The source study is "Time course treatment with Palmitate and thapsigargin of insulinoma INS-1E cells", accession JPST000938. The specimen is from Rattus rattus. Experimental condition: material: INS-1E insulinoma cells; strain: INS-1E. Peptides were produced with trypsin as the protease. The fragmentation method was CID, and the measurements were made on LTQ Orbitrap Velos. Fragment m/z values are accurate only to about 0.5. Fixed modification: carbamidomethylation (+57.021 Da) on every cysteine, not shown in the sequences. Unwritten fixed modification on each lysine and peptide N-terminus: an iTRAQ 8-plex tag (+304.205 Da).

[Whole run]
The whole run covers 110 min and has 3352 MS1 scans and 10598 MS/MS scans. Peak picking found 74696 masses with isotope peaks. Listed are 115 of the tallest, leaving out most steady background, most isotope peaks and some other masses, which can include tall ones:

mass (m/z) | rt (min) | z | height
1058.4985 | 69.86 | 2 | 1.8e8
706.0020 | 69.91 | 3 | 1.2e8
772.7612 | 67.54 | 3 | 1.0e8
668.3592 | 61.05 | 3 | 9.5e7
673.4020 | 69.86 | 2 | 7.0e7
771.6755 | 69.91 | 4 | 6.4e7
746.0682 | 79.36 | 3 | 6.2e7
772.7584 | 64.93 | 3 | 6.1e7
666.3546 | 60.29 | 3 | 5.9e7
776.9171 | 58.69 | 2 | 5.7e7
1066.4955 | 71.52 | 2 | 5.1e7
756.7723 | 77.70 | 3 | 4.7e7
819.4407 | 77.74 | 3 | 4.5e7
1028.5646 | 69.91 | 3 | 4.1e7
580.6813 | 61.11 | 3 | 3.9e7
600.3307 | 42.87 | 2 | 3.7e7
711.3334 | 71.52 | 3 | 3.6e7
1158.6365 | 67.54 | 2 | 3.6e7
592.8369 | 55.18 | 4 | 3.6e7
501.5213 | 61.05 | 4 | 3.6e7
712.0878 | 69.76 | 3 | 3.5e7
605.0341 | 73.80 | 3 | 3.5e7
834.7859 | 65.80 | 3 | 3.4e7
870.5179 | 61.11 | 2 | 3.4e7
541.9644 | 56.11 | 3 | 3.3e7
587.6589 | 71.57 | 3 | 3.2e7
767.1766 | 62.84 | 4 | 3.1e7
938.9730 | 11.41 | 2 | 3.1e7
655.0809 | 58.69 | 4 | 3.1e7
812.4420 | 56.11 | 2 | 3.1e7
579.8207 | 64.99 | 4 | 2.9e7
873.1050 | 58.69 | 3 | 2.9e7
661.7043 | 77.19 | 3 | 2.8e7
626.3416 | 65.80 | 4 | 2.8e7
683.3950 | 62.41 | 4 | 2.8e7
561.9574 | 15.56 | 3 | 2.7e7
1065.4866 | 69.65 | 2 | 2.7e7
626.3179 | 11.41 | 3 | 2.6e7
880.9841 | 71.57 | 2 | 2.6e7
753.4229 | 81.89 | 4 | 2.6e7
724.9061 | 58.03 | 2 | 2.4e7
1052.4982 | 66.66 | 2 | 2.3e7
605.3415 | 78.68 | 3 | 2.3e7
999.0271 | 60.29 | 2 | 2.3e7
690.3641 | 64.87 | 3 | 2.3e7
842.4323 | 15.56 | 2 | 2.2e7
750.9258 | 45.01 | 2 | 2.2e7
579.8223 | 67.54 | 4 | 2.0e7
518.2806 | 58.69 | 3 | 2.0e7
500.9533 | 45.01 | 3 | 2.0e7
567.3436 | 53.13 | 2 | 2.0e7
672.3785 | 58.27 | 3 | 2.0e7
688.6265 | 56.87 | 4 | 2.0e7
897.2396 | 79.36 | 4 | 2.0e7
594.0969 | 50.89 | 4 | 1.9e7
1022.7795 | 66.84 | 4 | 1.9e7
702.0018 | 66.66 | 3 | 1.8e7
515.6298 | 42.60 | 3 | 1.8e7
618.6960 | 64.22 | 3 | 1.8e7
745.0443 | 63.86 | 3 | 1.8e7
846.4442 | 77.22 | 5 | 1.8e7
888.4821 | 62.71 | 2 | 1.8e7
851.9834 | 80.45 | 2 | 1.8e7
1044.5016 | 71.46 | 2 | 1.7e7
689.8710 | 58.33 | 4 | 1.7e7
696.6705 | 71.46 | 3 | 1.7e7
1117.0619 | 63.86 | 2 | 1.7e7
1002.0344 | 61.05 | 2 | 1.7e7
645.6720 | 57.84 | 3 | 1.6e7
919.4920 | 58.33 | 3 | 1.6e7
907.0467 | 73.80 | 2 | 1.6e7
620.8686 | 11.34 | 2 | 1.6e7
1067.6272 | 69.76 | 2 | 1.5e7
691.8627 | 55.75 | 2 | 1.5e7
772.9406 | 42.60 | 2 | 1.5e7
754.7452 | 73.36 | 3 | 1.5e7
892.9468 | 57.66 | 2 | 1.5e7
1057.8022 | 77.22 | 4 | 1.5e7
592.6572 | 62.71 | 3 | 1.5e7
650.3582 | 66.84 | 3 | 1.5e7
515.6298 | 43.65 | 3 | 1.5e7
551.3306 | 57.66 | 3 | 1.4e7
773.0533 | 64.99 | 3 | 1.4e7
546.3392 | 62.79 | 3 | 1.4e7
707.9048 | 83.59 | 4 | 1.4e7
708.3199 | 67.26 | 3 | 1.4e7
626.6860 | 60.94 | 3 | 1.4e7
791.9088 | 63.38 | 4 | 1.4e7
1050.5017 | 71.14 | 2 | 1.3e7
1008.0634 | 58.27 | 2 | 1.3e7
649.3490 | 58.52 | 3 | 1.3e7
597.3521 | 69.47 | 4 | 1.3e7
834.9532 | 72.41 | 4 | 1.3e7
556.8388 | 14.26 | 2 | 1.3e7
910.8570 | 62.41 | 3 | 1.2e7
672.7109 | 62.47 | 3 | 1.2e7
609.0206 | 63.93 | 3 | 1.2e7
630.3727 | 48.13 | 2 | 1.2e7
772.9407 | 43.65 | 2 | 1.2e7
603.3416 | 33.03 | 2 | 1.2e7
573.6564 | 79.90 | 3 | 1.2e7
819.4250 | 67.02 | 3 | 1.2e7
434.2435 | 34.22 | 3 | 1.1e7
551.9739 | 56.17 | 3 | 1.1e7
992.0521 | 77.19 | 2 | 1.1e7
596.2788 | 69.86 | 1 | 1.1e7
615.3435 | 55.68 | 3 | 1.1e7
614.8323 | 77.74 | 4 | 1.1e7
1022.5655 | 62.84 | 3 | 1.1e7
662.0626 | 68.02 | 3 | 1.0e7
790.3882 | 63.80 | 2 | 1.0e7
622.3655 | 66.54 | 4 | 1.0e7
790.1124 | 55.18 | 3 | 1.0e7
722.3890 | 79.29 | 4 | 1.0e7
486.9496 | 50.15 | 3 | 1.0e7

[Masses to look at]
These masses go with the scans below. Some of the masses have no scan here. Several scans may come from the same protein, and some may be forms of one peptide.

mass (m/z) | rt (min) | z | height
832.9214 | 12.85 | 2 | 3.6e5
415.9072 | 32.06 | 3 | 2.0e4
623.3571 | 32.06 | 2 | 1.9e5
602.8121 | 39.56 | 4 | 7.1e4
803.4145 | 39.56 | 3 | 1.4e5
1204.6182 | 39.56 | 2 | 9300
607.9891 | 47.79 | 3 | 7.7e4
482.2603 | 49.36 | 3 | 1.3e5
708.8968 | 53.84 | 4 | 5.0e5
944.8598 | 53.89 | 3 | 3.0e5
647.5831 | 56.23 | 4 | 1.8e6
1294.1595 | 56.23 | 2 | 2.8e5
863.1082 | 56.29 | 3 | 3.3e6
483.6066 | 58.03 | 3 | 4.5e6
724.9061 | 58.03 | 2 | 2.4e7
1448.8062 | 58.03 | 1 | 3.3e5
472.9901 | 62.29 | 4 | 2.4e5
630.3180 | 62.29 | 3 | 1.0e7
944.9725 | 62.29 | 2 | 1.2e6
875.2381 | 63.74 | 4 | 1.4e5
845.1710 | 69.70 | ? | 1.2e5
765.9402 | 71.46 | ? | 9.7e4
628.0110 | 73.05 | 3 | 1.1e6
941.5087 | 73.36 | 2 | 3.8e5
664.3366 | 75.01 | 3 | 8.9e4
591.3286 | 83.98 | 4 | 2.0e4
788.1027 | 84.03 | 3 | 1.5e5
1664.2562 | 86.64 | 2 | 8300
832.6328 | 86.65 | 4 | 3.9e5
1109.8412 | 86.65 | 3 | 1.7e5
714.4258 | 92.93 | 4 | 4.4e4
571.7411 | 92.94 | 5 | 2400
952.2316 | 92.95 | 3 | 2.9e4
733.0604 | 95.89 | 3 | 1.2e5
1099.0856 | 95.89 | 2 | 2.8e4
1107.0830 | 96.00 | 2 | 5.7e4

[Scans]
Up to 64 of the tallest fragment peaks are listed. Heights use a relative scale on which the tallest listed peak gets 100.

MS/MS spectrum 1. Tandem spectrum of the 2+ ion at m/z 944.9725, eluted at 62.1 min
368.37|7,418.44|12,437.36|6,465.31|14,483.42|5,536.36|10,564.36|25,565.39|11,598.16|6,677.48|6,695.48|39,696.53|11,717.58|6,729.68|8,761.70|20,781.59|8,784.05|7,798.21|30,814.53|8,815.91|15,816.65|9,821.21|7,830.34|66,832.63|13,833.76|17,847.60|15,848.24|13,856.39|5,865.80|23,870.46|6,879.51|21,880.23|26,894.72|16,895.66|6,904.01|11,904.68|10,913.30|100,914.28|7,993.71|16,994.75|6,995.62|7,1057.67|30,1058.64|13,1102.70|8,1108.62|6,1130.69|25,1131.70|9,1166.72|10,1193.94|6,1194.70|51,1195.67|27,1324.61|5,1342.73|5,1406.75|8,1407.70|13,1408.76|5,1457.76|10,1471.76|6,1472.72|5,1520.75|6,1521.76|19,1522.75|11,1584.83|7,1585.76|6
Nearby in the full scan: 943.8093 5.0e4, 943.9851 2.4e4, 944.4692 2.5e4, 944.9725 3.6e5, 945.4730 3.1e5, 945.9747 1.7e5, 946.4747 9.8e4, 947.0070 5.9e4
Marked peaks: 368.37 is y3 +HVL, 483.42 is y4 +D, 695.48 is y6 +PD, 832.63 is y7 +H, 995.62 is y8 +Y, 1108.62 is y9 +L, 1324.61 is y11 +SE, 1471.76 is y12 +M[Oxidation], 418.44 is b1 +L, 781.59 is b4 +M[Oxidation]SE, 894.72 is b5 +L, 1057.67 is b6 +Y, 1194.70 is b7 +H, 1406.75 is b9 +PD, 1521.76 is b10 +D, 761.70 is b10++, 830.34 is b11++ +H, 879.51 is b12++ +V, 465.31 is y4-H2O, 677.48 is y6-H2O, 814.53 is y7-H2O, 1166.72 is a7, 696.53 is y6 isotope, 895.66 is b5 isotope, 1058.64 is b6 isotope, 1195.67 is b7 isotope, 1472.72 is y12 isotope, 1522.75 is b10 isotope
Proposed sequence: LM[Oxidation]SELYHPDDHVL (confidence 99%)

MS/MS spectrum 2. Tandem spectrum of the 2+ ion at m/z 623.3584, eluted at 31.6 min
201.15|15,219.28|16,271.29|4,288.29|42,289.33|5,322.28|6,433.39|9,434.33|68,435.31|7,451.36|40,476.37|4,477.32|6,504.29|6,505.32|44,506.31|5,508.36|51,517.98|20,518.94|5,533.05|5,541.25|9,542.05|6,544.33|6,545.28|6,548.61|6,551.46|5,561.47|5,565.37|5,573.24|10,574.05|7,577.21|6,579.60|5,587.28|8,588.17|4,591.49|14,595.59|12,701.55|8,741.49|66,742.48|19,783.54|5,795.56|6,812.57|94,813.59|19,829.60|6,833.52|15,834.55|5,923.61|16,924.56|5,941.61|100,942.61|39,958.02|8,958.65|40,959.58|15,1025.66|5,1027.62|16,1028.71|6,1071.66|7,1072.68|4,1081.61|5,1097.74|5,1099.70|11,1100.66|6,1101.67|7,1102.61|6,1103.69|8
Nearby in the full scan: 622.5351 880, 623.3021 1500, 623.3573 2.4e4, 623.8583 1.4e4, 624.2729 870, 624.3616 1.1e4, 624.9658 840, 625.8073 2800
Marked peaks: 288.29 is y2 +LR, 741.49 is y6, 812.57 is y7 +A, 434.33 is b1 +E, 505.32 is b2 +A, 701.55 is b4 +PV, 829.60 is b5 +Q, 958.65 is b6 +E, 1071.66 is b7 +L, 271.29 is y2-NH3, 795.56 is y7-NH3, 941.61 is b6-NH3, 477.32 is a2, 435.31 is b1 isotope, 506.31 is b2 isotope, 742.48 is y6 isotope, 813.59 is y7 isotope, 942.61 is b6-NH3 isotope, 959.58 is b6 isotope, 1072.68 is b7 isotope
Proposed sequence: EAPVQELR (confidence 99%)

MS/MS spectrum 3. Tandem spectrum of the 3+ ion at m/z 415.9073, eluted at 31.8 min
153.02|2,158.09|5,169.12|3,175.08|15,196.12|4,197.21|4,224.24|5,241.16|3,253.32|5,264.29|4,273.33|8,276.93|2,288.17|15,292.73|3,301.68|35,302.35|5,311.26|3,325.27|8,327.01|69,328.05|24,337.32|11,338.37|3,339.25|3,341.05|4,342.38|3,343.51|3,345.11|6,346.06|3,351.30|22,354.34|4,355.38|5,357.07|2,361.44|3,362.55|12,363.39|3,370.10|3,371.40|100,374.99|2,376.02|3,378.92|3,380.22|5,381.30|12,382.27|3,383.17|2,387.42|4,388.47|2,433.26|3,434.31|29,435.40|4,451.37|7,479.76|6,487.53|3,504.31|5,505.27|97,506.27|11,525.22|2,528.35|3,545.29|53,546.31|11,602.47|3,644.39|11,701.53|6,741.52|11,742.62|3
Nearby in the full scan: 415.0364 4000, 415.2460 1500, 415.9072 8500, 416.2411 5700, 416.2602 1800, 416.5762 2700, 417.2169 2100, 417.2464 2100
The same neutral mass as scan 2, at another charge and at about the same time. Shared peaks include that scan's b1, b2, y2 and y6.
Marked peaks: 175.08 is y1 +R, 288.17 is y2 +L, 545.29 is y4 +QE, 644.39 is y5 +V, 741.52 is y6 +P, 371.40 is y6++, 434.31 is b1 +E, 505.27 is b2 +A, 301.68 is b3++ +P, 351.30 is b4++ +V, 435.40 is b1 isotope, 506.27 is b2 isotope, 546.31 is y4 isotope, 742.62 is y6 isotope
Proposed sequence: EAPVQELR (confidence 99%)

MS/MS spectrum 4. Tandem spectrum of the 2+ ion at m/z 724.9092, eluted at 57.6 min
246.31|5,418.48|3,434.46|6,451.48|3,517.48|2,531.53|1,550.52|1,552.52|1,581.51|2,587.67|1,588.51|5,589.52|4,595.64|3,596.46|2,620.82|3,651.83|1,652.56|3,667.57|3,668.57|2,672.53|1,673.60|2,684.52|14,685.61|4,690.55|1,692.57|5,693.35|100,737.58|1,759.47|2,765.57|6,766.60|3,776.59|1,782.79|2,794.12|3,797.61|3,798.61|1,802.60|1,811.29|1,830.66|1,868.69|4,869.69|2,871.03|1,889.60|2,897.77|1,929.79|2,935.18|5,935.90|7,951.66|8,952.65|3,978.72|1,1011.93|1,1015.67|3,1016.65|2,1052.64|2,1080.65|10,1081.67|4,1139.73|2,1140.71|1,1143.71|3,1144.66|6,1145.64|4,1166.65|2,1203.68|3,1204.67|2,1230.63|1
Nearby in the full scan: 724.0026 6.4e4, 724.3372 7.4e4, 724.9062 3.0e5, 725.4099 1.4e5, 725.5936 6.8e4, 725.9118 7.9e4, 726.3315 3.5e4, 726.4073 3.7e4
Marked peaks: 246.31 is y2 +AR, 684.52 is y6, 797.61 is y7 +I, 868.69 is y8 +A, 1015.67 is y9 +M[Oxidation], 434.46 is b1 +E, 652.56 is b3 +M[Oxidation]A, 765.57 is b4 +I, 1203.68 is b8, 667.57 is y6-NH3, 668.57 is y6-NH3 isotope, 685.61 is y6 isotope, 766.60 is b4 isotope, 798.61 is y7 isotope, 869.69 is y8 isotope, 1016.65 is y9 isotope, 1204.67 is b8 isotope
Proposed sequence: EM[Oxidation]AIPVLEAR (confidence 90%)

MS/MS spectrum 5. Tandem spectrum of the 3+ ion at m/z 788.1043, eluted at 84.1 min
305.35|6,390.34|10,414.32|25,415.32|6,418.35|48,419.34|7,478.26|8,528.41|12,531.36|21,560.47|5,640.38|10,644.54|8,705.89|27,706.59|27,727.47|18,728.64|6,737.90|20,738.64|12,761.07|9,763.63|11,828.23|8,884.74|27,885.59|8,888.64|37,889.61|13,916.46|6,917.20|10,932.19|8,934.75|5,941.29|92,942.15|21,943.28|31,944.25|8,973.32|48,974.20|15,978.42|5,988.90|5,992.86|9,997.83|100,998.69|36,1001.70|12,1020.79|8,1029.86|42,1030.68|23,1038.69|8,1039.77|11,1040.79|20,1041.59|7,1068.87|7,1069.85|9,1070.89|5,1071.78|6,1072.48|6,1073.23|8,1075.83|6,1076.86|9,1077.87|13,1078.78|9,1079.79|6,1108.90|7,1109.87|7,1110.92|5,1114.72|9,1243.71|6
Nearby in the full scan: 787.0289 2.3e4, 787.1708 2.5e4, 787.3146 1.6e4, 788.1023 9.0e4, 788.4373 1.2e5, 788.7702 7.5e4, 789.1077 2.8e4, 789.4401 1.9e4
Marked peaks: 478.26 is y4, 560.47 is y10++, 737.90 is y13++ +LLE, 916.46 is y16++ +IED, 973.32 is y17++ +I, 418.35 is b1 +I, 531.36 is b2 +I, 644.54 is b3 +I, 888.64 is b5 +ED, 1001.70 is b6 +L, 1114.72 is b7 +L, 1243.71 is b8 +E, 943.28 is b14++, 992.86 is b15++ +V, 390.34 is a1, 419.34 is b1 isotope, 889.61 is b5 isotope
Proposed sequence: IIIEDLLEATRSPEVGM[Oxidation]R (confidence 99%)

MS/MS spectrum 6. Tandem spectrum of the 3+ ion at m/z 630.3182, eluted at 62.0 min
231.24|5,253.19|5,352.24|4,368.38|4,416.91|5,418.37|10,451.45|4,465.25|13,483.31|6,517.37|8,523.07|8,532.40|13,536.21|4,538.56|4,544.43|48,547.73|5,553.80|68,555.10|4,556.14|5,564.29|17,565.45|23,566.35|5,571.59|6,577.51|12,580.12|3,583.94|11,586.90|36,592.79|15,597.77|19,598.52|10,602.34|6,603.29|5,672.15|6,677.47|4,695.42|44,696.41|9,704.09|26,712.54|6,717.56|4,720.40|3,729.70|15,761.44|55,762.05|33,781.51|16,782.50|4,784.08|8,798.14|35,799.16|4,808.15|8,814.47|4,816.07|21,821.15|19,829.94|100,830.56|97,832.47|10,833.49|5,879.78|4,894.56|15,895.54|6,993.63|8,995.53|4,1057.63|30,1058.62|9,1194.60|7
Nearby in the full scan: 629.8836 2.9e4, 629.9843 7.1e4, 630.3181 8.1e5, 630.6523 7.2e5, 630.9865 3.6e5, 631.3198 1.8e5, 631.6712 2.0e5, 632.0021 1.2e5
The same neutral mass as scan 1, at another charge and at about the same time. The peaks in common include scan 1's b7, b10++, b11++, y3, y4, y6, y7 and y8.
Marked peaks: 231.24 is y2 +VL, 368.38 is y3 +H, 483.31 is y4 +D, 695.42 is y6 +PD, 832.47 is y7 +H, 416.91 is y7++, 995.53 is y8 +Y, 418.37 is b1 +L, 565.45 is b2 +M[Oxidation], 781.51 is b4 +SE, 894.56 is b5 +L, 1057.63 is b6 +Y, 1194.60 is b7 +H, 597.77 is b7++, 704.09 is b9++ +PD, 761.44 is b10++ +D, 829.94 is b11++ +H, 553.80 is b11+++, 586.90 is b12+++ +V, 465.25 is y4-H2O, 814.47 is y7-H2O, 821.15 is b11-H2O++, 566.35 is b2 isotope, 696.41 is y6 isotope, 782.50 is b4 isotope, 833.49 is y7 isotope, 895.54 is b5 isotope, 1058.62 is b6 isotope
Proposed sequence: LM[Oxidation]SELYHPDDHVL (confidence 99%)

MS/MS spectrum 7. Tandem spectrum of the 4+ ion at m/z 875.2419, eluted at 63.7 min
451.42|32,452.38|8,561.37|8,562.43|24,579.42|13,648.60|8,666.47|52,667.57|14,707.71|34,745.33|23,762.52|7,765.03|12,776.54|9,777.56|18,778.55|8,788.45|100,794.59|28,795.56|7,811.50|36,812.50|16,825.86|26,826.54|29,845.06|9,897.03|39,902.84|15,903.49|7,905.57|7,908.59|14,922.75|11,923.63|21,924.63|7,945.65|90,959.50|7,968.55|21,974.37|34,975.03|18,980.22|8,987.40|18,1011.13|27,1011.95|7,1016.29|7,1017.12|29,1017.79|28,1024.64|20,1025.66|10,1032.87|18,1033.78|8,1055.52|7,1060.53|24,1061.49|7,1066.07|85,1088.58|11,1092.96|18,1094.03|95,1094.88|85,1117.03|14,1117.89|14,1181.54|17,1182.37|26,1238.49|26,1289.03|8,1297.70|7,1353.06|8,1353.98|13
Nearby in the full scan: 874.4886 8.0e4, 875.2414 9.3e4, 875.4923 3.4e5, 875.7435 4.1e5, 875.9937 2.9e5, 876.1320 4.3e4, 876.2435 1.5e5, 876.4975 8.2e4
Marked peaks: 451.42 is y1 +K, 1024.64 is y6, 707.71 is y9++ +EM[Oxidation]L, 923.63 is y10++ +K, 1297.70 is y14++, 903.49 is b5, 826.54 is b9++, 1238.49 is y13-H2O++, 1289.03 is y14-H2O++, 452.38 is y1 isotope, 1025.66 is y6 isotope
Proposed sequence: EEVQLTSKQKEM[Oxidation]LQAQMDK as its M+1 isotope (confidence 75%); or EEVQLTSKQKEMLQAQM[Oxidation]DK as its M+1 isotope (confidence 20%)

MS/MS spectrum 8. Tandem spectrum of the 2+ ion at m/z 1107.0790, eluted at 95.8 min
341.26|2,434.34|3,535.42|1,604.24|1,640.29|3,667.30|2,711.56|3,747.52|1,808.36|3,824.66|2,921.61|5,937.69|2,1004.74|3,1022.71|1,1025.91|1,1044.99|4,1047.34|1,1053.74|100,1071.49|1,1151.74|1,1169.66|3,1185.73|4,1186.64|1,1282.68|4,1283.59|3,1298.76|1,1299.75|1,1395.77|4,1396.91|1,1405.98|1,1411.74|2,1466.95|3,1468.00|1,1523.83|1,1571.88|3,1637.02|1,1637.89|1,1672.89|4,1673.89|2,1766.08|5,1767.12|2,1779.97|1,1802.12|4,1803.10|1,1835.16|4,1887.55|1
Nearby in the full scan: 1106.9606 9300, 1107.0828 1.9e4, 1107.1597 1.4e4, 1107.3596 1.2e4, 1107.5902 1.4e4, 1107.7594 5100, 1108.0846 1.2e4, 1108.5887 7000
Marked peaks: 434.34 is b1 +E, 808.36 is b4 +TCL, 921.61 is b5 +I, 1169.66 is b7 +TF, 1282.68 is b8 +L, 1395.77 is b9 +L, 1466.95 is b10 +A, 1637.02 is b12 +GI, 1766.08 is b13 +E, 1004.74 is b6-H2O, 1283.59 is b8 isotope, 1396.91 is b9 isotope, 1468.00 is b10 isotope, 1637.89 is b12 isotope, 1767.12 is b13 isotope
Proposed sequence: ETCLITFLLAGIECP[Oxidation]R (confidence 75%)

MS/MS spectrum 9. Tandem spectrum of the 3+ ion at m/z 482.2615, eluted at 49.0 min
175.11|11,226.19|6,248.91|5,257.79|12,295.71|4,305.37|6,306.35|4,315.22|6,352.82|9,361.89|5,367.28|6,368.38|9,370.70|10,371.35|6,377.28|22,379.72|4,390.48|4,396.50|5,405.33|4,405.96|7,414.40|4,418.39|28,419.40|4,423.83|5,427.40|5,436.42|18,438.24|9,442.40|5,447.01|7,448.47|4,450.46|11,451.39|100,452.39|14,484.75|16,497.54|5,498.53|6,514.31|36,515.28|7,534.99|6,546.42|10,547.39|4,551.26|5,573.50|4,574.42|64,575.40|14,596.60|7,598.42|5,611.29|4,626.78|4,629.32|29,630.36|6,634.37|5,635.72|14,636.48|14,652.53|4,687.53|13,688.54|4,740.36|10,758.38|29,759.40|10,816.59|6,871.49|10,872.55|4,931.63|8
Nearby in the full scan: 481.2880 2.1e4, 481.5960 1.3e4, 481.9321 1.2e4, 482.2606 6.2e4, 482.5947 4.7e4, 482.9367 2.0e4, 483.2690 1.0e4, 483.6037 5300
Marked peaks: 175.11 is y1 +R, 377.28 is y3 +SN[Deamidated], 514.31 is y4 +H, 257.79 is y4++, 629.32 is y5 +D, 315.22 is y5++, 758.38 is y6 +E, 379.72 is y6++, 871.49 is y7 +I, 436.42 is y7++, 418.39 is b1 +L, 574.42 is b3 +GV, 687.53 is b4 +I, 816.59 is b5 +E, 931.63 is b6 +D, 534.99 is b7++ +H, 635.72 is b9++ +SN[Deamidated], 611.29 is y5-H2O, 740.36 is y6-H2O, 370.70 is y6-H2O++, 546.42 is a3, 419.40 is b1 isotope, 515.28 is y4 isotope, 575.40 is b3 isotope, 630.36 is y5 isotope, 688.54 is b4 isotope, 759.40 is y6 isotope, 872.55 is y7 isotope
Proposed sequence: LGVIEDHSN[Deamidated]R (confidence 98%)

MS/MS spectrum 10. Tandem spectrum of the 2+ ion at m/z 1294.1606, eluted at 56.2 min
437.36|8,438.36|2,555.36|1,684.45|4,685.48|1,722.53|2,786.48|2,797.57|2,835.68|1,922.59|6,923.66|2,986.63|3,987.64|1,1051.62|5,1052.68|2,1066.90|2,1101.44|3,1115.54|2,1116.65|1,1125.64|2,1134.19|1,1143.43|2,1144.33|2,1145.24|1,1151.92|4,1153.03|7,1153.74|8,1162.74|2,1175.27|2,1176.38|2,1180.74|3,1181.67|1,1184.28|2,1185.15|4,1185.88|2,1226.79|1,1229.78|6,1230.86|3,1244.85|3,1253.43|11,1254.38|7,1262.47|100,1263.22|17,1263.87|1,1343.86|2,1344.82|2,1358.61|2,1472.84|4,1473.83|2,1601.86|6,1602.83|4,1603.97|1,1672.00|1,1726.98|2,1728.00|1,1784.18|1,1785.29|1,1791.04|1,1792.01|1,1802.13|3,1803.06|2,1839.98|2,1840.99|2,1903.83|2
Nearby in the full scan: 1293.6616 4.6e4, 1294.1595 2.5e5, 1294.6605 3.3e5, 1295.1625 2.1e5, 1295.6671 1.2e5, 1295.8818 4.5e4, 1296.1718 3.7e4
Marked peaks: 437.36 is y3 +YVR, 786.48 is y6 +SM[Oxidation]D, 986.63 is y8 +SL, 1115.54 is y9 +E, 1358.61 is y11 +NE, 684.45 is b3 +SYE, 1229.78 is b5 +LK, 1343.86 is b6 +N, 1472.84 is b7 +E, 1601.86 is b8 +E, 1802.13 is b10 +SL, 438.36 is y3 isotope, 685.48 is b3 isotope, 987.64 is y8 isotope, 1116.65 is y9 isotope, 1230.86 is b5 isotope, 1344.82 is b6 isotope, 1473.83 is b7 isotope, 1602.83 is b8 isotope, 1803.06 is b10 isotope
Proposed sequence: SYELKNEESLSM[Oxidation]DYVR (confidence 99%)

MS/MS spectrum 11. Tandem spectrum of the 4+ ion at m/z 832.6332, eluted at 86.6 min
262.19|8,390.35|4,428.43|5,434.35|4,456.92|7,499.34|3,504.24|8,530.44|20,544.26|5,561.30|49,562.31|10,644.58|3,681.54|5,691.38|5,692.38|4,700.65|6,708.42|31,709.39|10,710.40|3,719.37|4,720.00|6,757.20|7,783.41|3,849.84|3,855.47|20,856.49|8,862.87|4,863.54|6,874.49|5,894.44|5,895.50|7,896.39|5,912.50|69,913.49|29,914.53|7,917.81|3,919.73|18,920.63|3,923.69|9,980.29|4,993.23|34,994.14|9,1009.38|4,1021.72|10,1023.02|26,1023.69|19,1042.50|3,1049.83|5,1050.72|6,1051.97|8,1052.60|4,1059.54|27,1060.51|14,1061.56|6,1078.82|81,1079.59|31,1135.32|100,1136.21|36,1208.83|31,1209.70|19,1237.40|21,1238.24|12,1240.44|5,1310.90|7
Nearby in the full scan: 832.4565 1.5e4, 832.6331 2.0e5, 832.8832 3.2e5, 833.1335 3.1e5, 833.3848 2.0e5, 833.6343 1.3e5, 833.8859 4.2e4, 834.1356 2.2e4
Marked peaks: 262.19 is y2 +SR, 390.35 is y3 +Q, 504.24 is y4 +N, 561.30 is y5 +G, 708.42 is y6 +M[Oxidation], 855.47 is y7 +F, 428.43 is y7++, 912.50 is y8 +G, 456.92 is y8++, 1059.54 is y9 +F, 530.44 is y9++, 434.35 is b1 +E, 863.54 is b8, 1240.44 is b11 +M[Oxidation]DD, 919.73 is b16++, 993.23 is b17++ +F, 1021.72 is b18++ +G, 1078.82 is b20++ +GG, 1135.32 is b21++ +L, 1208.83 is b22++ +F, 1237.40 is b23++ +G, 1310.90 is b24++ +F, 691.38 is y6-NH3, 894.44 is y8-H2O, 895.50 is y8-NH3, 1042.50 is y9-NH3, 562.31 is y5 isotope, 709.39 is y6 isotope, 856.49 is y7 isotope, 896.39 is y8-NH3 isotope, 913.49 is y8 isotope, 1060.51 is y9 isotope
Proposed sequence: EGSGGGGGM[Oxidation]DDIFSHIFGGGLFGFM[Oxidation]GNQSR (confidence 99%)

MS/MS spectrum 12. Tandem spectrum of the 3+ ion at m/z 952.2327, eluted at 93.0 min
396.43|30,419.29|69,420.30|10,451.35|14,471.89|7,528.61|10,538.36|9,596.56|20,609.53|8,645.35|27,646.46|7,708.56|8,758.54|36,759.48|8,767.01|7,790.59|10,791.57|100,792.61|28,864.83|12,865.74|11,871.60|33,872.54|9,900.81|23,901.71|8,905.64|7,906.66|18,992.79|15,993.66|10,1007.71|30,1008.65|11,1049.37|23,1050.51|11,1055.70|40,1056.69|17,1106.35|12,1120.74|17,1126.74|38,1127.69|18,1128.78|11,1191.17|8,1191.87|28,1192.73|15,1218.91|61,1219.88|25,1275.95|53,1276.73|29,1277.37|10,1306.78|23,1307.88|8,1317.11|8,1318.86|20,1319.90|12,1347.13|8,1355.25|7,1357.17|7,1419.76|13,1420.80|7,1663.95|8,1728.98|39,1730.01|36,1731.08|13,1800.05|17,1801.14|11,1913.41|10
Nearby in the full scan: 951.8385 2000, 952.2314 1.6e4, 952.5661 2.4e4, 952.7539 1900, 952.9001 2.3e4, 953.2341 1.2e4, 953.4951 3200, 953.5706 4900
Marked peaks: 451.35 is y1 +K, 791.57 is y4 +PSR, 396.43 is y4++, 906.66 is y5 +D, 1007.71 is y6 +T, 1120.74 is y7 +L, 1191.87 is y8 +A, 596.56 is y8++, 1306.78 is y9 +D, 1419.76 is y10 +L, 767.01 is y11++ +L, 1728.98 is y13 +PV, 1800.05 is y14 +A, 900.81 is y14++, 992.79 is y16++ +AI, 1049.37 is y17++ +L, 1218.91 is y20++ +PEI, 419.29 is b1 +N, 645.35 is b3 +PE, 758.54 is b4 +I, 871.60 is b5 +L, 471.89 is b6++ +A, 1055.70 is b7 +I, 528.61 is b7++, 1126.74 is b8 +A, 1663.95 is b13, 420.30 is b1 isotope, 646.46 is b3 isotope, 759.48 is b4 isotope, 792.61 is y4 isotope, 872.54 is b5 isotope, 1008.65 is y6 isotope, 1056.69 is b7 isotope, 1127.69 is b8 isotope, 1192.73 is y8 isotope, 1307.88 is y9 isotope, 1420.80 is y10 isotope, 1730.01 is y13 isotope, 1801.14 is y14 isotope
Proposed sequence: NPEILAIAPVLLDALTDPSRK (confidence 99%)

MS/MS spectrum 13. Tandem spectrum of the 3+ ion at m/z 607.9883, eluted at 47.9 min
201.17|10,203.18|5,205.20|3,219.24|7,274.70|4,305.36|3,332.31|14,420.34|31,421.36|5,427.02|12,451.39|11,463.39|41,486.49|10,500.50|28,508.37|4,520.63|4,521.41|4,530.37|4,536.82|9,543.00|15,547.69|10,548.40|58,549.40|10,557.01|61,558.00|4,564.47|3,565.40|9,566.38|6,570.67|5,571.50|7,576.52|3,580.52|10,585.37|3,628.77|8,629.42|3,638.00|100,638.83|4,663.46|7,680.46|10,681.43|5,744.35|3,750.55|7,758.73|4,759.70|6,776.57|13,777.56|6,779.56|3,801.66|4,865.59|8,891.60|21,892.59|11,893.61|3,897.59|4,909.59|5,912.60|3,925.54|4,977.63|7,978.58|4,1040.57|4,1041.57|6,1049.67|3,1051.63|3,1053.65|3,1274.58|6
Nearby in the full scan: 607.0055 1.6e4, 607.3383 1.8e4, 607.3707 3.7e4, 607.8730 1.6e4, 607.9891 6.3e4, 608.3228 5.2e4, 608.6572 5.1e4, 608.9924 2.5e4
Marked peaks: 451.39 is y1 +K, 750.55 is y4 +SDP, 897.59 is y5 +F, 925.54 is b5, 463.39 is b5++, 536.82 is b6++ +F, 332.31 is b3++ or y3++, 548.40 is y2 or b2, 580.52 is y7++ or b7++, 638.00 is y8++ or b8++
Proposed sequence: RSDFDFSDPK (confidence 99%)

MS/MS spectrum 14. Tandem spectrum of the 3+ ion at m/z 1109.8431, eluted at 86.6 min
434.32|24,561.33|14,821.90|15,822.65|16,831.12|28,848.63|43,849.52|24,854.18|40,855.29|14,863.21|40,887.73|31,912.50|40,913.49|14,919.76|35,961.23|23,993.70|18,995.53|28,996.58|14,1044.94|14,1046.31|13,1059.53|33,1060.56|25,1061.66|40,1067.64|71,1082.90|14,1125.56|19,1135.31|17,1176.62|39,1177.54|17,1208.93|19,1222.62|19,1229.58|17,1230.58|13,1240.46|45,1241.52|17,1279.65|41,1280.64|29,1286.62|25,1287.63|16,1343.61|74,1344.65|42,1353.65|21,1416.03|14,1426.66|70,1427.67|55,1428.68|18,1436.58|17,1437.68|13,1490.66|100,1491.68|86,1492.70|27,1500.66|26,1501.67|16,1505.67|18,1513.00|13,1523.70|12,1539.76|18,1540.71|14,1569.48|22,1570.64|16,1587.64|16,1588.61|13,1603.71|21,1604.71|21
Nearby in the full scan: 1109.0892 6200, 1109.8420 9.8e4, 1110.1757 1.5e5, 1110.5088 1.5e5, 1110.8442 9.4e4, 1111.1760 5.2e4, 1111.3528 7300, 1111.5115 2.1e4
The same neutral mass as scan 11, at another charge and at about the same time. Shared peaks include scan 11's b1, b11, b16++, b21++, b22++, y5, y8 and y9.
Marked peaks: 561.33 is y5, 912.50 is y8 +GFM[Oxidation], 1059.53 is y9 +F, 1229.58 is y11 +GL, 1286.62 is y12 +G, 1343.61 is y13 +G, 1490.66 is y14 +F, 1603.71 is y15 +I, 1044.94 is y19++, 822.65 is y22+++ +M[Oxidation]DD, 434.32 is b1 +E, 1125.56 is b10, 1240.46 is b11 +D, 1353.65 is b12 +I, 1500.66 is b13 +F, 1587.64 is b14 +S, 863.21 is b15++ +H, 919.76 is b16++ +I, 1135.31 is b21++, 1208.93 is b22++ +F, 913.49 is y8 isotope, 1060.56 is y9 isotope, 1230.58 is y11 isotope, 1241.52 is b11 isotope, 1287.63 is y12 isotope, 1344.65 is y13 isotope, 1491.68 is y14 isotope, 1501.67 is b13 isotope, 1588.61 is b14 isotope, 1604.71 is y15 isotope
Proposed sequence: EGSGGGGGM[Oxidation]DDIFSHIFGGGLFGFM[Oxidation]GNQSR (confidence 99%)

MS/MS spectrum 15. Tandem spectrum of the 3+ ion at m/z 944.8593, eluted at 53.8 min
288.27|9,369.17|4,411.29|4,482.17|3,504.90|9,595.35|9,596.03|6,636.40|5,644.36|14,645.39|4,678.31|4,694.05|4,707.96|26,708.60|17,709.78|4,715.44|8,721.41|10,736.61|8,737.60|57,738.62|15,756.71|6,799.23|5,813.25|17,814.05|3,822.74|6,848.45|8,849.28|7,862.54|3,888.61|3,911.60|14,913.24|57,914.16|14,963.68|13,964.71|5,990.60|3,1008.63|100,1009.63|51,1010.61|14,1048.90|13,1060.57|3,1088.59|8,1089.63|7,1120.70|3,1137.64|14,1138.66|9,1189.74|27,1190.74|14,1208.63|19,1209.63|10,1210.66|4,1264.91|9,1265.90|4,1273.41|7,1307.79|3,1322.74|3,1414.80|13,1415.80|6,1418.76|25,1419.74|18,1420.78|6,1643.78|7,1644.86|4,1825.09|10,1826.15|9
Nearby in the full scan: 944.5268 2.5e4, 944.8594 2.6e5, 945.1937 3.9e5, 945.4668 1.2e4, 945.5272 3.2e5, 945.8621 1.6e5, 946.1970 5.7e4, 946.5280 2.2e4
Marked peaks: 288.27 is y2 +LR, 644.36 is y6, 715.44 is y7 +A, 911.60 is y9 +PV, 1008.63 is y10 +P, 504.90 is y10++, 1137.64 is y11 +E, 1208.63 is y12 +A, 1418.76 is y14 +PI, 1643.78 is y16 +PQ, 822.74 is y16++, 1048.90 is y20++, 737.60 is b1 +K, 963.68 is b3 +PE, 1060.57 is b4 +P, 1189.74 is b5 +E, 595.35 is b5++, 1414.80 is b7 +PQ, 707.96 is b7++, 756.71 is b8++ +P, 813.25 is b9++ +I, 848.45 is b10++ +A, 1825.09 is b11 +E, 913.24 is b11++, 1273.41 is b19++, 990.60 is y10-H2O, 1120.70 is y11-NH3, 645.39 is y6 isotope, 738.62 is b1 isotope, 964.71 is b3 isotope, 1009.63 is y10 isotope, 1138.66 is y11 isotope, 1190.74 is b5 isotope, 1209.63 is y12 isotope, 1415.80 is b7 isotope, 1419.74 is y14 isotope, 1644.86 is y16 isotope, 1826.15 is b11 isotope
Proposed sequence: KPEPEPQPIAEPPVAPSGDLR (confidence 99%)

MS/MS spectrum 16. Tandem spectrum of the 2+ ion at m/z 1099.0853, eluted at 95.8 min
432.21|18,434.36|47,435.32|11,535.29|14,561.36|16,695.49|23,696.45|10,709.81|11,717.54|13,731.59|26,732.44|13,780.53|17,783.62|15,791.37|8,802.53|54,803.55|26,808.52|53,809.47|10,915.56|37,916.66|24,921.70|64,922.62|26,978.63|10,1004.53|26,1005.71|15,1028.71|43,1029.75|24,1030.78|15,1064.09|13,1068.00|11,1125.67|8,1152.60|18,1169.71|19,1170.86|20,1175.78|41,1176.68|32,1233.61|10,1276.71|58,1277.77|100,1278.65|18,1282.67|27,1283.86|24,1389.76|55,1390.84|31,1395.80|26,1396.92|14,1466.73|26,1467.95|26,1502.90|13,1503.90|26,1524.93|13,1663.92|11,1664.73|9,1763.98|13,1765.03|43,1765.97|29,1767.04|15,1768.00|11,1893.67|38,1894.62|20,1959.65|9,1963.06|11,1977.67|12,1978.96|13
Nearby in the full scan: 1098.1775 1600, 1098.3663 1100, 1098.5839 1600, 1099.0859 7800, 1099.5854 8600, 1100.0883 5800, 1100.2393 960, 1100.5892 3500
Marked peaks: 432.21 is y3 +CPR, 561.36 is y4 +E, 731.59 is y6 +GI, 802.53 is y7 +A, 915.56 is y8 +L, 1028.71 is y9 +L, 1175.78 is y10 +F, 1276.71 is y11 +T, 1389.76 is y12 +I, 1502.90 is y13 +L, 1763.98 is y15 +TC, 434.36 is b1 +E, 535.29 is b2 +T, 695.49 is b3 +C, 808.52 is b4 +L, 921.70 is b5 +I, 1169.71 is b7 +TF, 1282.67 is b8 +L, 1395.80 is b9 +L, 1466.73 is b10 +A, 1004.53 is b6-H2O, 780.53 is a4, 435.32 is b1 isotope, 696.45 is b3 isotope, 732.44 is y6 isotope, 803.55 is y7 isotope, 809.47 is b4 isotope, 916.66 is y8 isotope, 922.62 is b5 isotope, 1005.71 is b6-H2O isotope, 1029.75 is y9 isotope, 1176.68 is y10 isotope, 1283.86 is b8 isotope, 1390.84 is y12 isotope, 1396.92 is b9 isotope
Proposed sequence: ETCLITFLLAGIECPR (confidence 99%)

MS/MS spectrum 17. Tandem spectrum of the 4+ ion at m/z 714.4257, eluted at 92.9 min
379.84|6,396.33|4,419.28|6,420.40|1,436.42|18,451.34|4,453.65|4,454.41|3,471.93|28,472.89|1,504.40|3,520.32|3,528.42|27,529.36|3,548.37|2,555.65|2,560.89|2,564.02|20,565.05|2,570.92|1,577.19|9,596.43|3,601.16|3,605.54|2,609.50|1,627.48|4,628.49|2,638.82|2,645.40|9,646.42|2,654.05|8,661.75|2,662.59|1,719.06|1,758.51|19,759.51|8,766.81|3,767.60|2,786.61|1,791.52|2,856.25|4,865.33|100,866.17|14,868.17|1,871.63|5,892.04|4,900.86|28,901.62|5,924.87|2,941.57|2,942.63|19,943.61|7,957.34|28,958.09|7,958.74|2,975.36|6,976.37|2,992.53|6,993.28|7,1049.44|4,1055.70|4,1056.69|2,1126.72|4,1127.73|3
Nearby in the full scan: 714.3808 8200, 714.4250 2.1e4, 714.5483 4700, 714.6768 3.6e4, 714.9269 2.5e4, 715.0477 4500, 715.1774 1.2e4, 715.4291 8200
The same neutral mass as scan 12, in a different charge state and at about the same time. The peaks in common include that scan's b6++, b7, b7++, b8, y1, y4++, y8++ and y14++.
Marked peaks: 451.34 is y1 +K, 396.33 is y4++ +PSR, 504.40 is y6++ +TD, 560.89 is y7++ +L, 596.43 is y8++ +A, 654.05 is y9++ +D, 865.33 is y13++, 577.19 is y13+++, 900.86 is y14++ +A, 957.34 is y15++ +I, 419.28 is b1 +N, 645.40 is b3 +PE, 758.51 is b4 +I, 871.63 is b5 +L, 436.42 is b5++, 942.63 is b6 +A, 471.93 is b6++, 1055.70 is b7 +I, 528.42 is b7++, 1126.72 is b8 +A, 564.02 is b8++, 627.48 is b3-H2O, 420.40 is b1 isotope, 628.49 is b3-H2O isotope, 646.42 is b3 isotope, 759.51 is b4 isotope, 943.61 is b6 isotope, 1056.69 is b7 isotope, 1127.73 is b8 isotope
Proposed sequence: NPEILAIAPVLLDALTDPSRK (confidence 99%)

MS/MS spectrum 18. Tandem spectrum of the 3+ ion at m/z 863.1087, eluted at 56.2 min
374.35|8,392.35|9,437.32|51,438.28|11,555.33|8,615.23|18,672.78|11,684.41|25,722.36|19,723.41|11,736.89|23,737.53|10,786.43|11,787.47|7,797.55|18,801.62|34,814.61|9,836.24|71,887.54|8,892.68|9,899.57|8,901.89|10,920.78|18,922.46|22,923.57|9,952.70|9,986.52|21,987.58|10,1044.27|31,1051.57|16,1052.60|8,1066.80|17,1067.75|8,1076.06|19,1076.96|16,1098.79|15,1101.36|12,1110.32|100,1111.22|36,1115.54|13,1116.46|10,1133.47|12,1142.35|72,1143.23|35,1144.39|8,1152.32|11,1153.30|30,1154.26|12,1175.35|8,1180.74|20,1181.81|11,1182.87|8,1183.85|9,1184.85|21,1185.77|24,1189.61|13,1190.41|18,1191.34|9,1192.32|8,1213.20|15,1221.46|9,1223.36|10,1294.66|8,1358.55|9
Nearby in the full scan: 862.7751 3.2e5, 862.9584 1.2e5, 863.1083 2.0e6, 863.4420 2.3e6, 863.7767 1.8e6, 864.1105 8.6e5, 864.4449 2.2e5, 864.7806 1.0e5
Same neutral mass as scan 10, in a different charge state and at about the same time. Recurring here: scan 10's b3, y3, y6, y8, y9 and y11.
Marked peaks: 437.32 is y3 +YVR, 786.43 is y6 +SM[Oxidation]D, 899.57 is y7 +L, 986.52 is y8 +S, 1115.54 is y9 +E, 1358.55 is y11 +NE, 952.70 is y13++ +LK, 1098.79 is y15++ +YE, 392.35 is b1 +S, 555.33 is b2 +Y, 684.41 is b3 +E, 797.55 is b4 +L, 736.89 is b7++ +KNE, 801.62 is b8++ +E, 901.89 is b10++ +SL, 1076.06 is b13++ +SM[Oxidation]D, 836.24 is b9-H2O++, 892.68 is b10-H2O++, 438.28 is y3 isotope, 987.58 is y8 isotope, 1116.46 is y9 isotope
Proposed sequence: SYELKNEESLSM[Oxidation]DYVR (confidence 99%)

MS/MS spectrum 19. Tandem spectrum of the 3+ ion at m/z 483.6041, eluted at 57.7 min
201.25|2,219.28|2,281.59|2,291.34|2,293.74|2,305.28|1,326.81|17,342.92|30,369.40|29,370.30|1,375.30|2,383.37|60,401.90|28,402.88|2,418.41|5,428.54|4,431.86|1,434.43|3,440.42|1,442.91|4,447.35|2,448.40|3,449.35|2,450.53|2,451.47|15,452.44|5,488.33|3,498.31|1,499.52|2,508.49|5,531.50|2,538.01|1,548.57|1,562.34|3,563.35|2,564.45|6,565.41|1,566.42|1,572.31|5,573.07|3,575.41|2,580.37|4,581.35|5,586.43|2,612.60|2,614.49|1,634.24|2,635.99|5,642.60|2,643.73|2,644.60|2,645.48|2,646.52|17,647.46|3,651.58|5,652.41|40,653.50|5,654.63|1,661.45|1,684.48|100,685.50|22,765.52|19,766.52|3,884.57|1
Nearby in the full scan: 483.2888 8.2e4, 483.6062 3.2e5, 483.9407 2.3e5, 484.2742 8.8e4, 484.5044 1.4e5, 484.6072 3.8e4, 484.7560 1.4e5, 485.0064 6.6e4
The same neutral mass as scan 4, in a different charge state and at about the same time. Recurring here: that scan's b1, b3, b4 and y6.
Marked peaks: 375.30 is y3 +EAR, 488.33 is y4 +L, 684.48 is y6 +PV, 342.92 is y6++, 508.49 is y9++ +M[Oxidation]AI, 434.43 is b1 +E, 581.35 is b2 +M[Oxidation], 652.41 is b3 +A, 326.81 is b3++, 765.52 is b4 +I, 383.37 is b4++, 653.50 is b3 isotope, 685.50 is y6 isotope, 766.52 is b4 isotope
Proposed sequence: EM[Oxidation]AIPVLEAR (confidence 90%)

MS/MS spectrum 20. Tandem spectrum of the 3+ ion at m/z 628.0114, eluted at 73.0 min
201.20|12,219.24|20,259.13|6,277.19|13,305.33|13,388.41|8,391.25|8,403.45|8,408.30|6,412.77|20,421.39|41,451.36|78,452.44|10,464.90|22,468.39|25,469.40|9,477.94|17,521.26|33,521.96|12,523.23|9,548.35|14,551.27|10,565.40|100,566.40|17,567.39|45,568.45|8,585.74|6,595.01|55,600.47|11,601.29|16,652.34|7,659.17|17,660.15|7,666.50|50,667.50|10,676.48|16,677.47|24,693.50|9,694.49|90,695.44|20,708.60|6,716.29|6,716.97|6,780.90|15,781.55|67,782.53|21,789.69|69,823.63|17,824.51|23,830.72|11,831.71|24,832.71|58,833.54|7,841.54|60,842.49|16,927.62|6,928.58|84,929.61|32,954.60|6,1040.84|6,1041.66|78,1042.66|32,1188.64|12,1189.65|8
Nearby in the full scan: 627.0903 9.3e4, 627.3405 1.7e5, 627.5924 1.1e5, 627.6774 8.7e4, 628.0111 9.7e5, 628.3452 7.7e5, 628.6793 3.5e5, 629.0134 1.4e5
Marked peaks: 451.36 is y1 +K, 565.40 is y2 +N, 694.49 is y3 +E, 841.54 is y4 +M[Oxidation], 421.39 is y4++, 954.60 is y5 +L, 477.94 is y5++, 551.27 is y6++ +F, 468.39 is b1 +Y, 567.39 is b2 +V, 666.50 is b3 +V, 781.55 is b4 +D, 391.25 is b4++, 928.58 is b5 +F, 464.90 is b5++, 1041.66 is b6 +L, 521.26 is b6++, 1188.64 is b7 +M[Oxidation], 595.01 is b7++, 716.29 is b9++ +EN, 548.35 is y2-NH3, 676.48 is y3-H2O, 677.47 is y3-NH3, 824.51 is y4-NH3, 452.44 is y1 isotope, 469.40 is b1 isotope, 566.40 is y2 isotope, 568.45 is b2 isotope, 667.50 is b3 isotope, 695.44 is y3 isotope, 782.53 is b4 isotope, 842.49 is y4 isotope, 929.61 is b5 isotope, 1042.66 is b6 isotope, 1189.65 is b7 isotope
Proposed sequence: YVVDFLM[Oxidation]ENK (confidence 99%)

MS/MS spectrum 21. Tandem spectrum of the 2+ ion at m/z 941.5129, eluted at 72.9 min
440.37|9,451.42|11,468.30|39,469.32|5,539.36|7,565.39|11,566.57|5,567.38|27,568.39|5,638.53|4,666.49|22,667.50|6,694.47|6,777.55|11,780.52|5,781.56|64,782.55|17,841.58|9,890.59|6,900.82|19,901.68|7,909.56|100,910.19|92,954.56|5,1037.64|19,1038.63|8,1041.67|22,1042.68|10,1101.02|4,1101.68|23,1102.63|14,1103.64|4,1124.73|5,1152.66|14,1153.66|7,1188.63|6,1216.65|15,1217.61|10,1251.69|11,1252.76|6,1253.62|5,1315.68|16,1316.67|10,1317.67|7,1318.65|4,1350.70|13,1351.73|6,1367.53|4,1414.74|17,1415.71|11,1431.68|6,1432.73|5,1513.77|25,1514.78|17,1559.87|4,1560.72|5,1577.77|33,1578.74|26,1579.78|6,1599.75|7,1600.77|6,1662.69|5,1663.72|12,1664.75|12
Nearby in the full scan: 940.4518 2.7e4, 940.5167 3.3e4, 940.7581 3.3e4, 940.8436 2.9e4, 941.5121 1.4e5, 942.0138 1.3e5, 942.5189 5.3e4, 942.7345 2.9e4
Same neutral mass as scan 20, in a different charge state and at about the same time. The peaks in common include scan 20's b4, b6, b7, y1, y2, y3, y4 and y5.
Marked peaks: 451.42 is y1 +K, 565.39 is y2 +N, 694.47 is y3 +E, 841.58 is y4 +M[Oxidation], 954.56 is y5 +L, 1101.68 is y6 +F, 1216.65 is y7 +D, 1315.68 is y8 +V, 1414.74 is y9 +V, 468.30 is b1 +Y, 567.38 is b2 +V, 666.49 is b3 +V, 781.56 is b4 +D, 1041.67 is b6 +FL, 1188.63 is b7 +M[Oxidation], 1317.67 is b8 +E, 1431.68 is b9 +N, 440.37 is a1, 539.36 is a2, 638.53 is a3, 469.32 is b1 isotope, 566.57 is y2 isotope, 568.39 is b2 isotope, 667.50 is b3 isotope, 782.55 is b4 isotope, 1042.68 is b6 isotope, 1102.63 is y6 isotope, 1217.61 is y7 isotope, 1316.67 is y8 isotope, 1318.65 is b8 isotope, 1415.71 is y9 isotope, 1432.73 is b9 isotope
Proposed sequence: YVVDFLM[Oxidation]ENK (confidence 99%)

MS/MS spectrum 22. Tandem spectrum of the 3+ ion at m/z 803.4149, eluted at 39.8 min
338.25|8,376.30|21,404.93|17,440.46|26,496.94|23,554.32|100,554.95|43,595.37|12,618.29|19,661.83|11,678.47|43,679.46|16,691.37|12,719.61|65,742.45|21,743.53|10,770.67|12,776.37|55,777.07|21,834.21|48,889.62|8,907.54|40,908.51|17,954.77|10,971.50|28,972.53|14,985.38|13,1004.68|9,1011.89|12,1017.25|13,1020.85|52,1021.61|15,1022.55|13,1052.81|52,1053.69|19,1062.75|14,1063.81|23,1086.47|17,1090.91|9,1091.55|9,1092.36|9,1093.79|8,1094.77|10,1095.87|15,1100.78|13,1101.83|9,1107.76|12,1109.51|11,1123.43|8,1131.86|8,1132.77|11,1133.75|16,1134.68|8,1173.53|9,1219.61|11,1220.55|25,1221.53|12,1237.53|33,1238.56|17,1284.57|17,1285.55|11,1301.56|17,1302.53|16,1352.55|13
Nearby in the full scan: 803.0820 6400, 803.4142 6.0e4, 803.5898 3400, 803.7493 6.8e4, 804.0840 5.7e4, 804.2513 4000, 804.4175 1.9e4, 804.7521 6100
Marked peaks: 338.25 is y2 +YR, 595.37 is y5 +SAV, 742.45 is y6 +M[Oxidation], 971.50 is y8 +ND, 1086.47 is y9 +D, 1173.53 is y10 +S, 1301.56 is y11 +Q, 1017.25 is y15++, 678.47 is y15+++, 376.30 is b1 +A, 404.93 is b2++ +K, 440.46 is b3++ +A, 496.94 is b4++ +L, 1107.76 is b5 +D, 554.32 is b5++, 719.61 is b8++ +QSD, 776.37 is b9++ +N, 834.21 is b10++ +D, 907.54 is b11++ +M[Oxidation], 743.53 is y6 isotope, 972.53 is y8 isotope, 1302.53 is y11 isotope
Proposed sequence: AKALDQSDNDM[Oxidation]SAVYR (confidence 99%)

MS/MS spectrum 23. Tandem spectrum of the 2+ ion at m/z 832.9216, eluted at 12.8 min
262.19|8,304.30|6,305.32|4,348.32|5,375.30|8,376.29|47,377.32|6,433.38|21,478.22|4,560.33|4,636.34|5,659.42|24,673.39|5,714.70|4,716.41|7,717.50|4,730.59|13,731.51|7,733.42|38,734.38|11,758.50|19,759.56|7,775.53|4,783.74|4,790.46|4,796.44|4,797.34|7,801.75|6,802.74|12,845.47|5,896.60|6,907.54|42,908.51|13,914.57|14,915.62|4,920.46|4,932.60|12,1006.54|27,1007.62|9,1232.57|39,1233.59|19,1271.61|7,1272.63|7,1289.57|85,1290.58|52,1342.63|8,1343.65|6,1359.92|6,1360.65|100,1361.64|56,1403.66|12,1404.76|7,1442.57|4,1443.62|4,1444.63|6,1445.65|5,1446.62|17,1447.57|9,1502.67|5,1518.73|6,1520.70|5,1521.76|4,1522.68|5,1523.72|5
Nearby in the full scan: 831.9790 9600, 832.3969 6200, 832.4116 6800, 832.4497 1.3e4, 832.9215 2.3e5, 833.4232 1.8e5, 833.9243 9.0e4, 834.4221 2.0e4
Marked peaks: 262.19 is y2 +SR, 478.22 is y4 +SE, 636.34 is y6 +GT, 733.42 is y7 +P, 907.54 is y9 +SS, 1006.54 is y10 +V, 1232.57 is y12 +PE, 1289.57 is y13 +G, 376.29 is b1 +A, 433.38 is b2 +G, 659.42 is b4 +PE, 758.50 is b5 +V, 845.47 is b6 +S, 932.60 is b7 +S, 1403.66 is b12, 716.41 is y7-NH3, 1271.61 is y13-H2O, 1272.63 is y13-NH3, 914.57 is b7-H2O, 348.32 is a1, 730.59 is a5, 377.32 is b1 isotope, 717.50 is y7-NH3 isotope, 734.38 is y7 isotope, 759.56 is b5 isotope, 908.51 is y9 isotope, 915.62 is b7-H2O isotope, 1007.62 is y10 isotope, 1233.59 is y12 isotope, 1290.58 is y13 isotope, 1404.76 is b12 isotope
Proposed sequence: AGPEVSSPGTSESR (confidence 99%)

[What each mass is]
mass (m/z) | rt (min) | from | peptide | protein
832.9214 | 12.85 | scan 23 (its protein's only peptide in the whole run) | AGPEVSSPGTSESR | Hint3 (rests on one peptide)
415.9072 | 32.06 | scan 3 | EAPVQELR | Vps13a
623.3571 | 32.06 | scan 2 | EAPVQELR | Vps13a
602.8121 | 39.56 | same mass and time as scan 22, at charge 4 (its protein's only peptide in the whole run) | AKALDQSDNDM[Oxidation]SAVYR | Glyr1 (rests on one peptide)
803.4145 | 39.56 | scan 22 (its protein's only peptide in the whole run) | AKALDQSDNDM[Oxidation]SAVYR | Glyr1 (rests on one peptide)
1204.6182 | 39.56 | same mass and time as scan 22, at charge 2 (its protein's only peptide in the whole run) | AKALDQSDNDM[Oxidation]SAVYR | Glyr1 (rests on one peptide)
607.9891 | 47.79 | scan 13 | RSDFDFSDPK | Vps13a
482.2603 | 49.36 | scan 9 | LGVIEDHSN[Deamidated]R | Hsp90b1
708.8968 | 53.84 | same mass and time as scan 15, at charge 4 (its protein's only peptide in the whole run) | KPEPEPQPIAEPPVAPSGDLR | Tbc1d22a (rests on one peptide)
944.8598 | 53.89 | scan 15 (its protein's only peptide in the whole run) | KPEPEPQPIAEPPVAPSGDLR | Tbc1d22a (rests on one peptide)
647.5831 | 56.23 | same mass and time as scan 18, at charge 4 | SYELKNEESLSM[Oxidation]DYVR | Vps13a
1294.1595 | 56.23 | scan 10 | SYELKNEESLSM[Oxidation]DYVR | Vps13a
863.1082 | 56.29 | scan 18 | SYELKNEESLSM[Oxidation]DYVR | Vps13a
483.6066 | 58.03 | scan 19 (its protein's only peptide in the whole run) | EM[Oxidation]AIPVLEAR | Aldh18a1 (rests on one peptide)
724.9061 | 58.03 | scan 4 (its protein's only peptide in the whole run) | EM[Oxidation]AIPVLEAR | Aldh18a1 (rests on one peptide)
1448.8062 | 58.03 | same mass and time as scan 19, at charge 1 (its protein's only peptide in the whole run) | EM[Oxidation]AIPVLEAR | Aldh18a1 (rests on one peptide)
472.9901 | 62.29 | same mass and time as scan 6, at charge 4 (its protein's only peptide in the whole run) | LM[Oxidation]SELYHPDDHVL | Eif2b2 (rests on one peptide)
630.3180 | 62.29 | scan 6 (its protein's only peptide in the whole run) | LM[Oxidation]SELYHPDDHVL | Eif2b2 (rests on one peptide)
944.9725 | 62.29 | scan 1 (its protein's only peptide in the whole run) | LM[Oxidation]SELYHPDDHVL | Eif2b2 (rests on one peptide)
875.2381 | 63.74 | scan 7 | EEVQLTSKQKEM[Oxidation]LQAQMDK as its M+1 isotope (site uncertain) | Gcn1
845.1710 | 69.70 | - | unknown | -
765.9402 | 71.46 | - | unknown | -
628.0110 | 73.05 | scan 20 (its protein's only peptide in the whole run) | YVVDFLM[Oxidation]ENK | Eif2b3 (rests on one peptide)
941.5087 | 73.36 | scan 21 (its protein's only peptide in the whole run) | YVVDFLM[Oxidation]ENK | Eif2b3 (rests on one peptide)
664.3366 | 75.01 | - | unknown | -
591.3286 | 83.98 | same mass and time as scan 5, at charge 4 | IIIEDLLEATRSPEVGM[Oxidation]R | Gcn1
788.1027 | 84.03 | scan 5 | IIIEDLLEATRSPEVGM[Oxidation]R | Gcn1
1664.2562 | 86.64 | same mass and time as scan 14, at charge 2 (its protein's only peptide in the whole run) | EGSGGGGGM[Oxidation]DDIFSHIFGGGLFGFM[Oxidation]GNQSR | Dnaja2 (rests on one peptide)
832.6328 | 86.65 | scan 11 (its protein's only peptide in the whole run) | EGSGGGGGM[Oxidation]DDIFSHIFGGGLFGFM[Oxidation]GNQSR | Dnaja2 (rests on one peptide)
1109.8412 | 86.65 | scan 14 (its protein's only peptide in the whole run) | EGSGGGGGM[Oxidation]DDIFSHIFGGGLFGFM[Oxidation]GNQSR | Dnaja2 (rests on one peptide)
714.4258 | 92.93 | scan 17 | NPEILAIAPVLLDALTDPSRK | Gcn1
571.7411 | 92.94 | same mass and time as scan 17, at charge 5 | NPEILAIAPVLLDALTDPSRK | Gcn1
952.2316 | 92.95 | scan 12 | NPEILAIAPVLLDALTDPSRK | Gcn1
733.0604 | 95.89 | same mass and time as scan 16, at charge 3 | ETCLITFLLAGIECPR | Snd1
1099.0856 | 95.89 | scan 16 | ETCLITFLLAGIECPR | Snd1
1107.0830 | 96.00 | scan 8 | ETCLITFLLAGIECP[Oxidation]R (uncertain) | Snd1, if the peptide is right

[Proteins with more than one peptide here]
- Scans 2, 3, 10, 13 and 18: 3 peptides of Vacuolar protein sorting 13 homolog A (Vps13a, A0A8I5ZVN0, Rattus norvegicus). These scans cover residues 267-276, 1536-1543 and 1899-1914 of its 3456 residues.
- Scans 5, 7, 12 and 17: 3 peptides of Stalled ribosome sensor GCN1 (Gcn1, F1LRI5, Rattus norvegicus). These scans cover residues 822-840, 1571-1591 and 2151-2168 of its 2671 residues.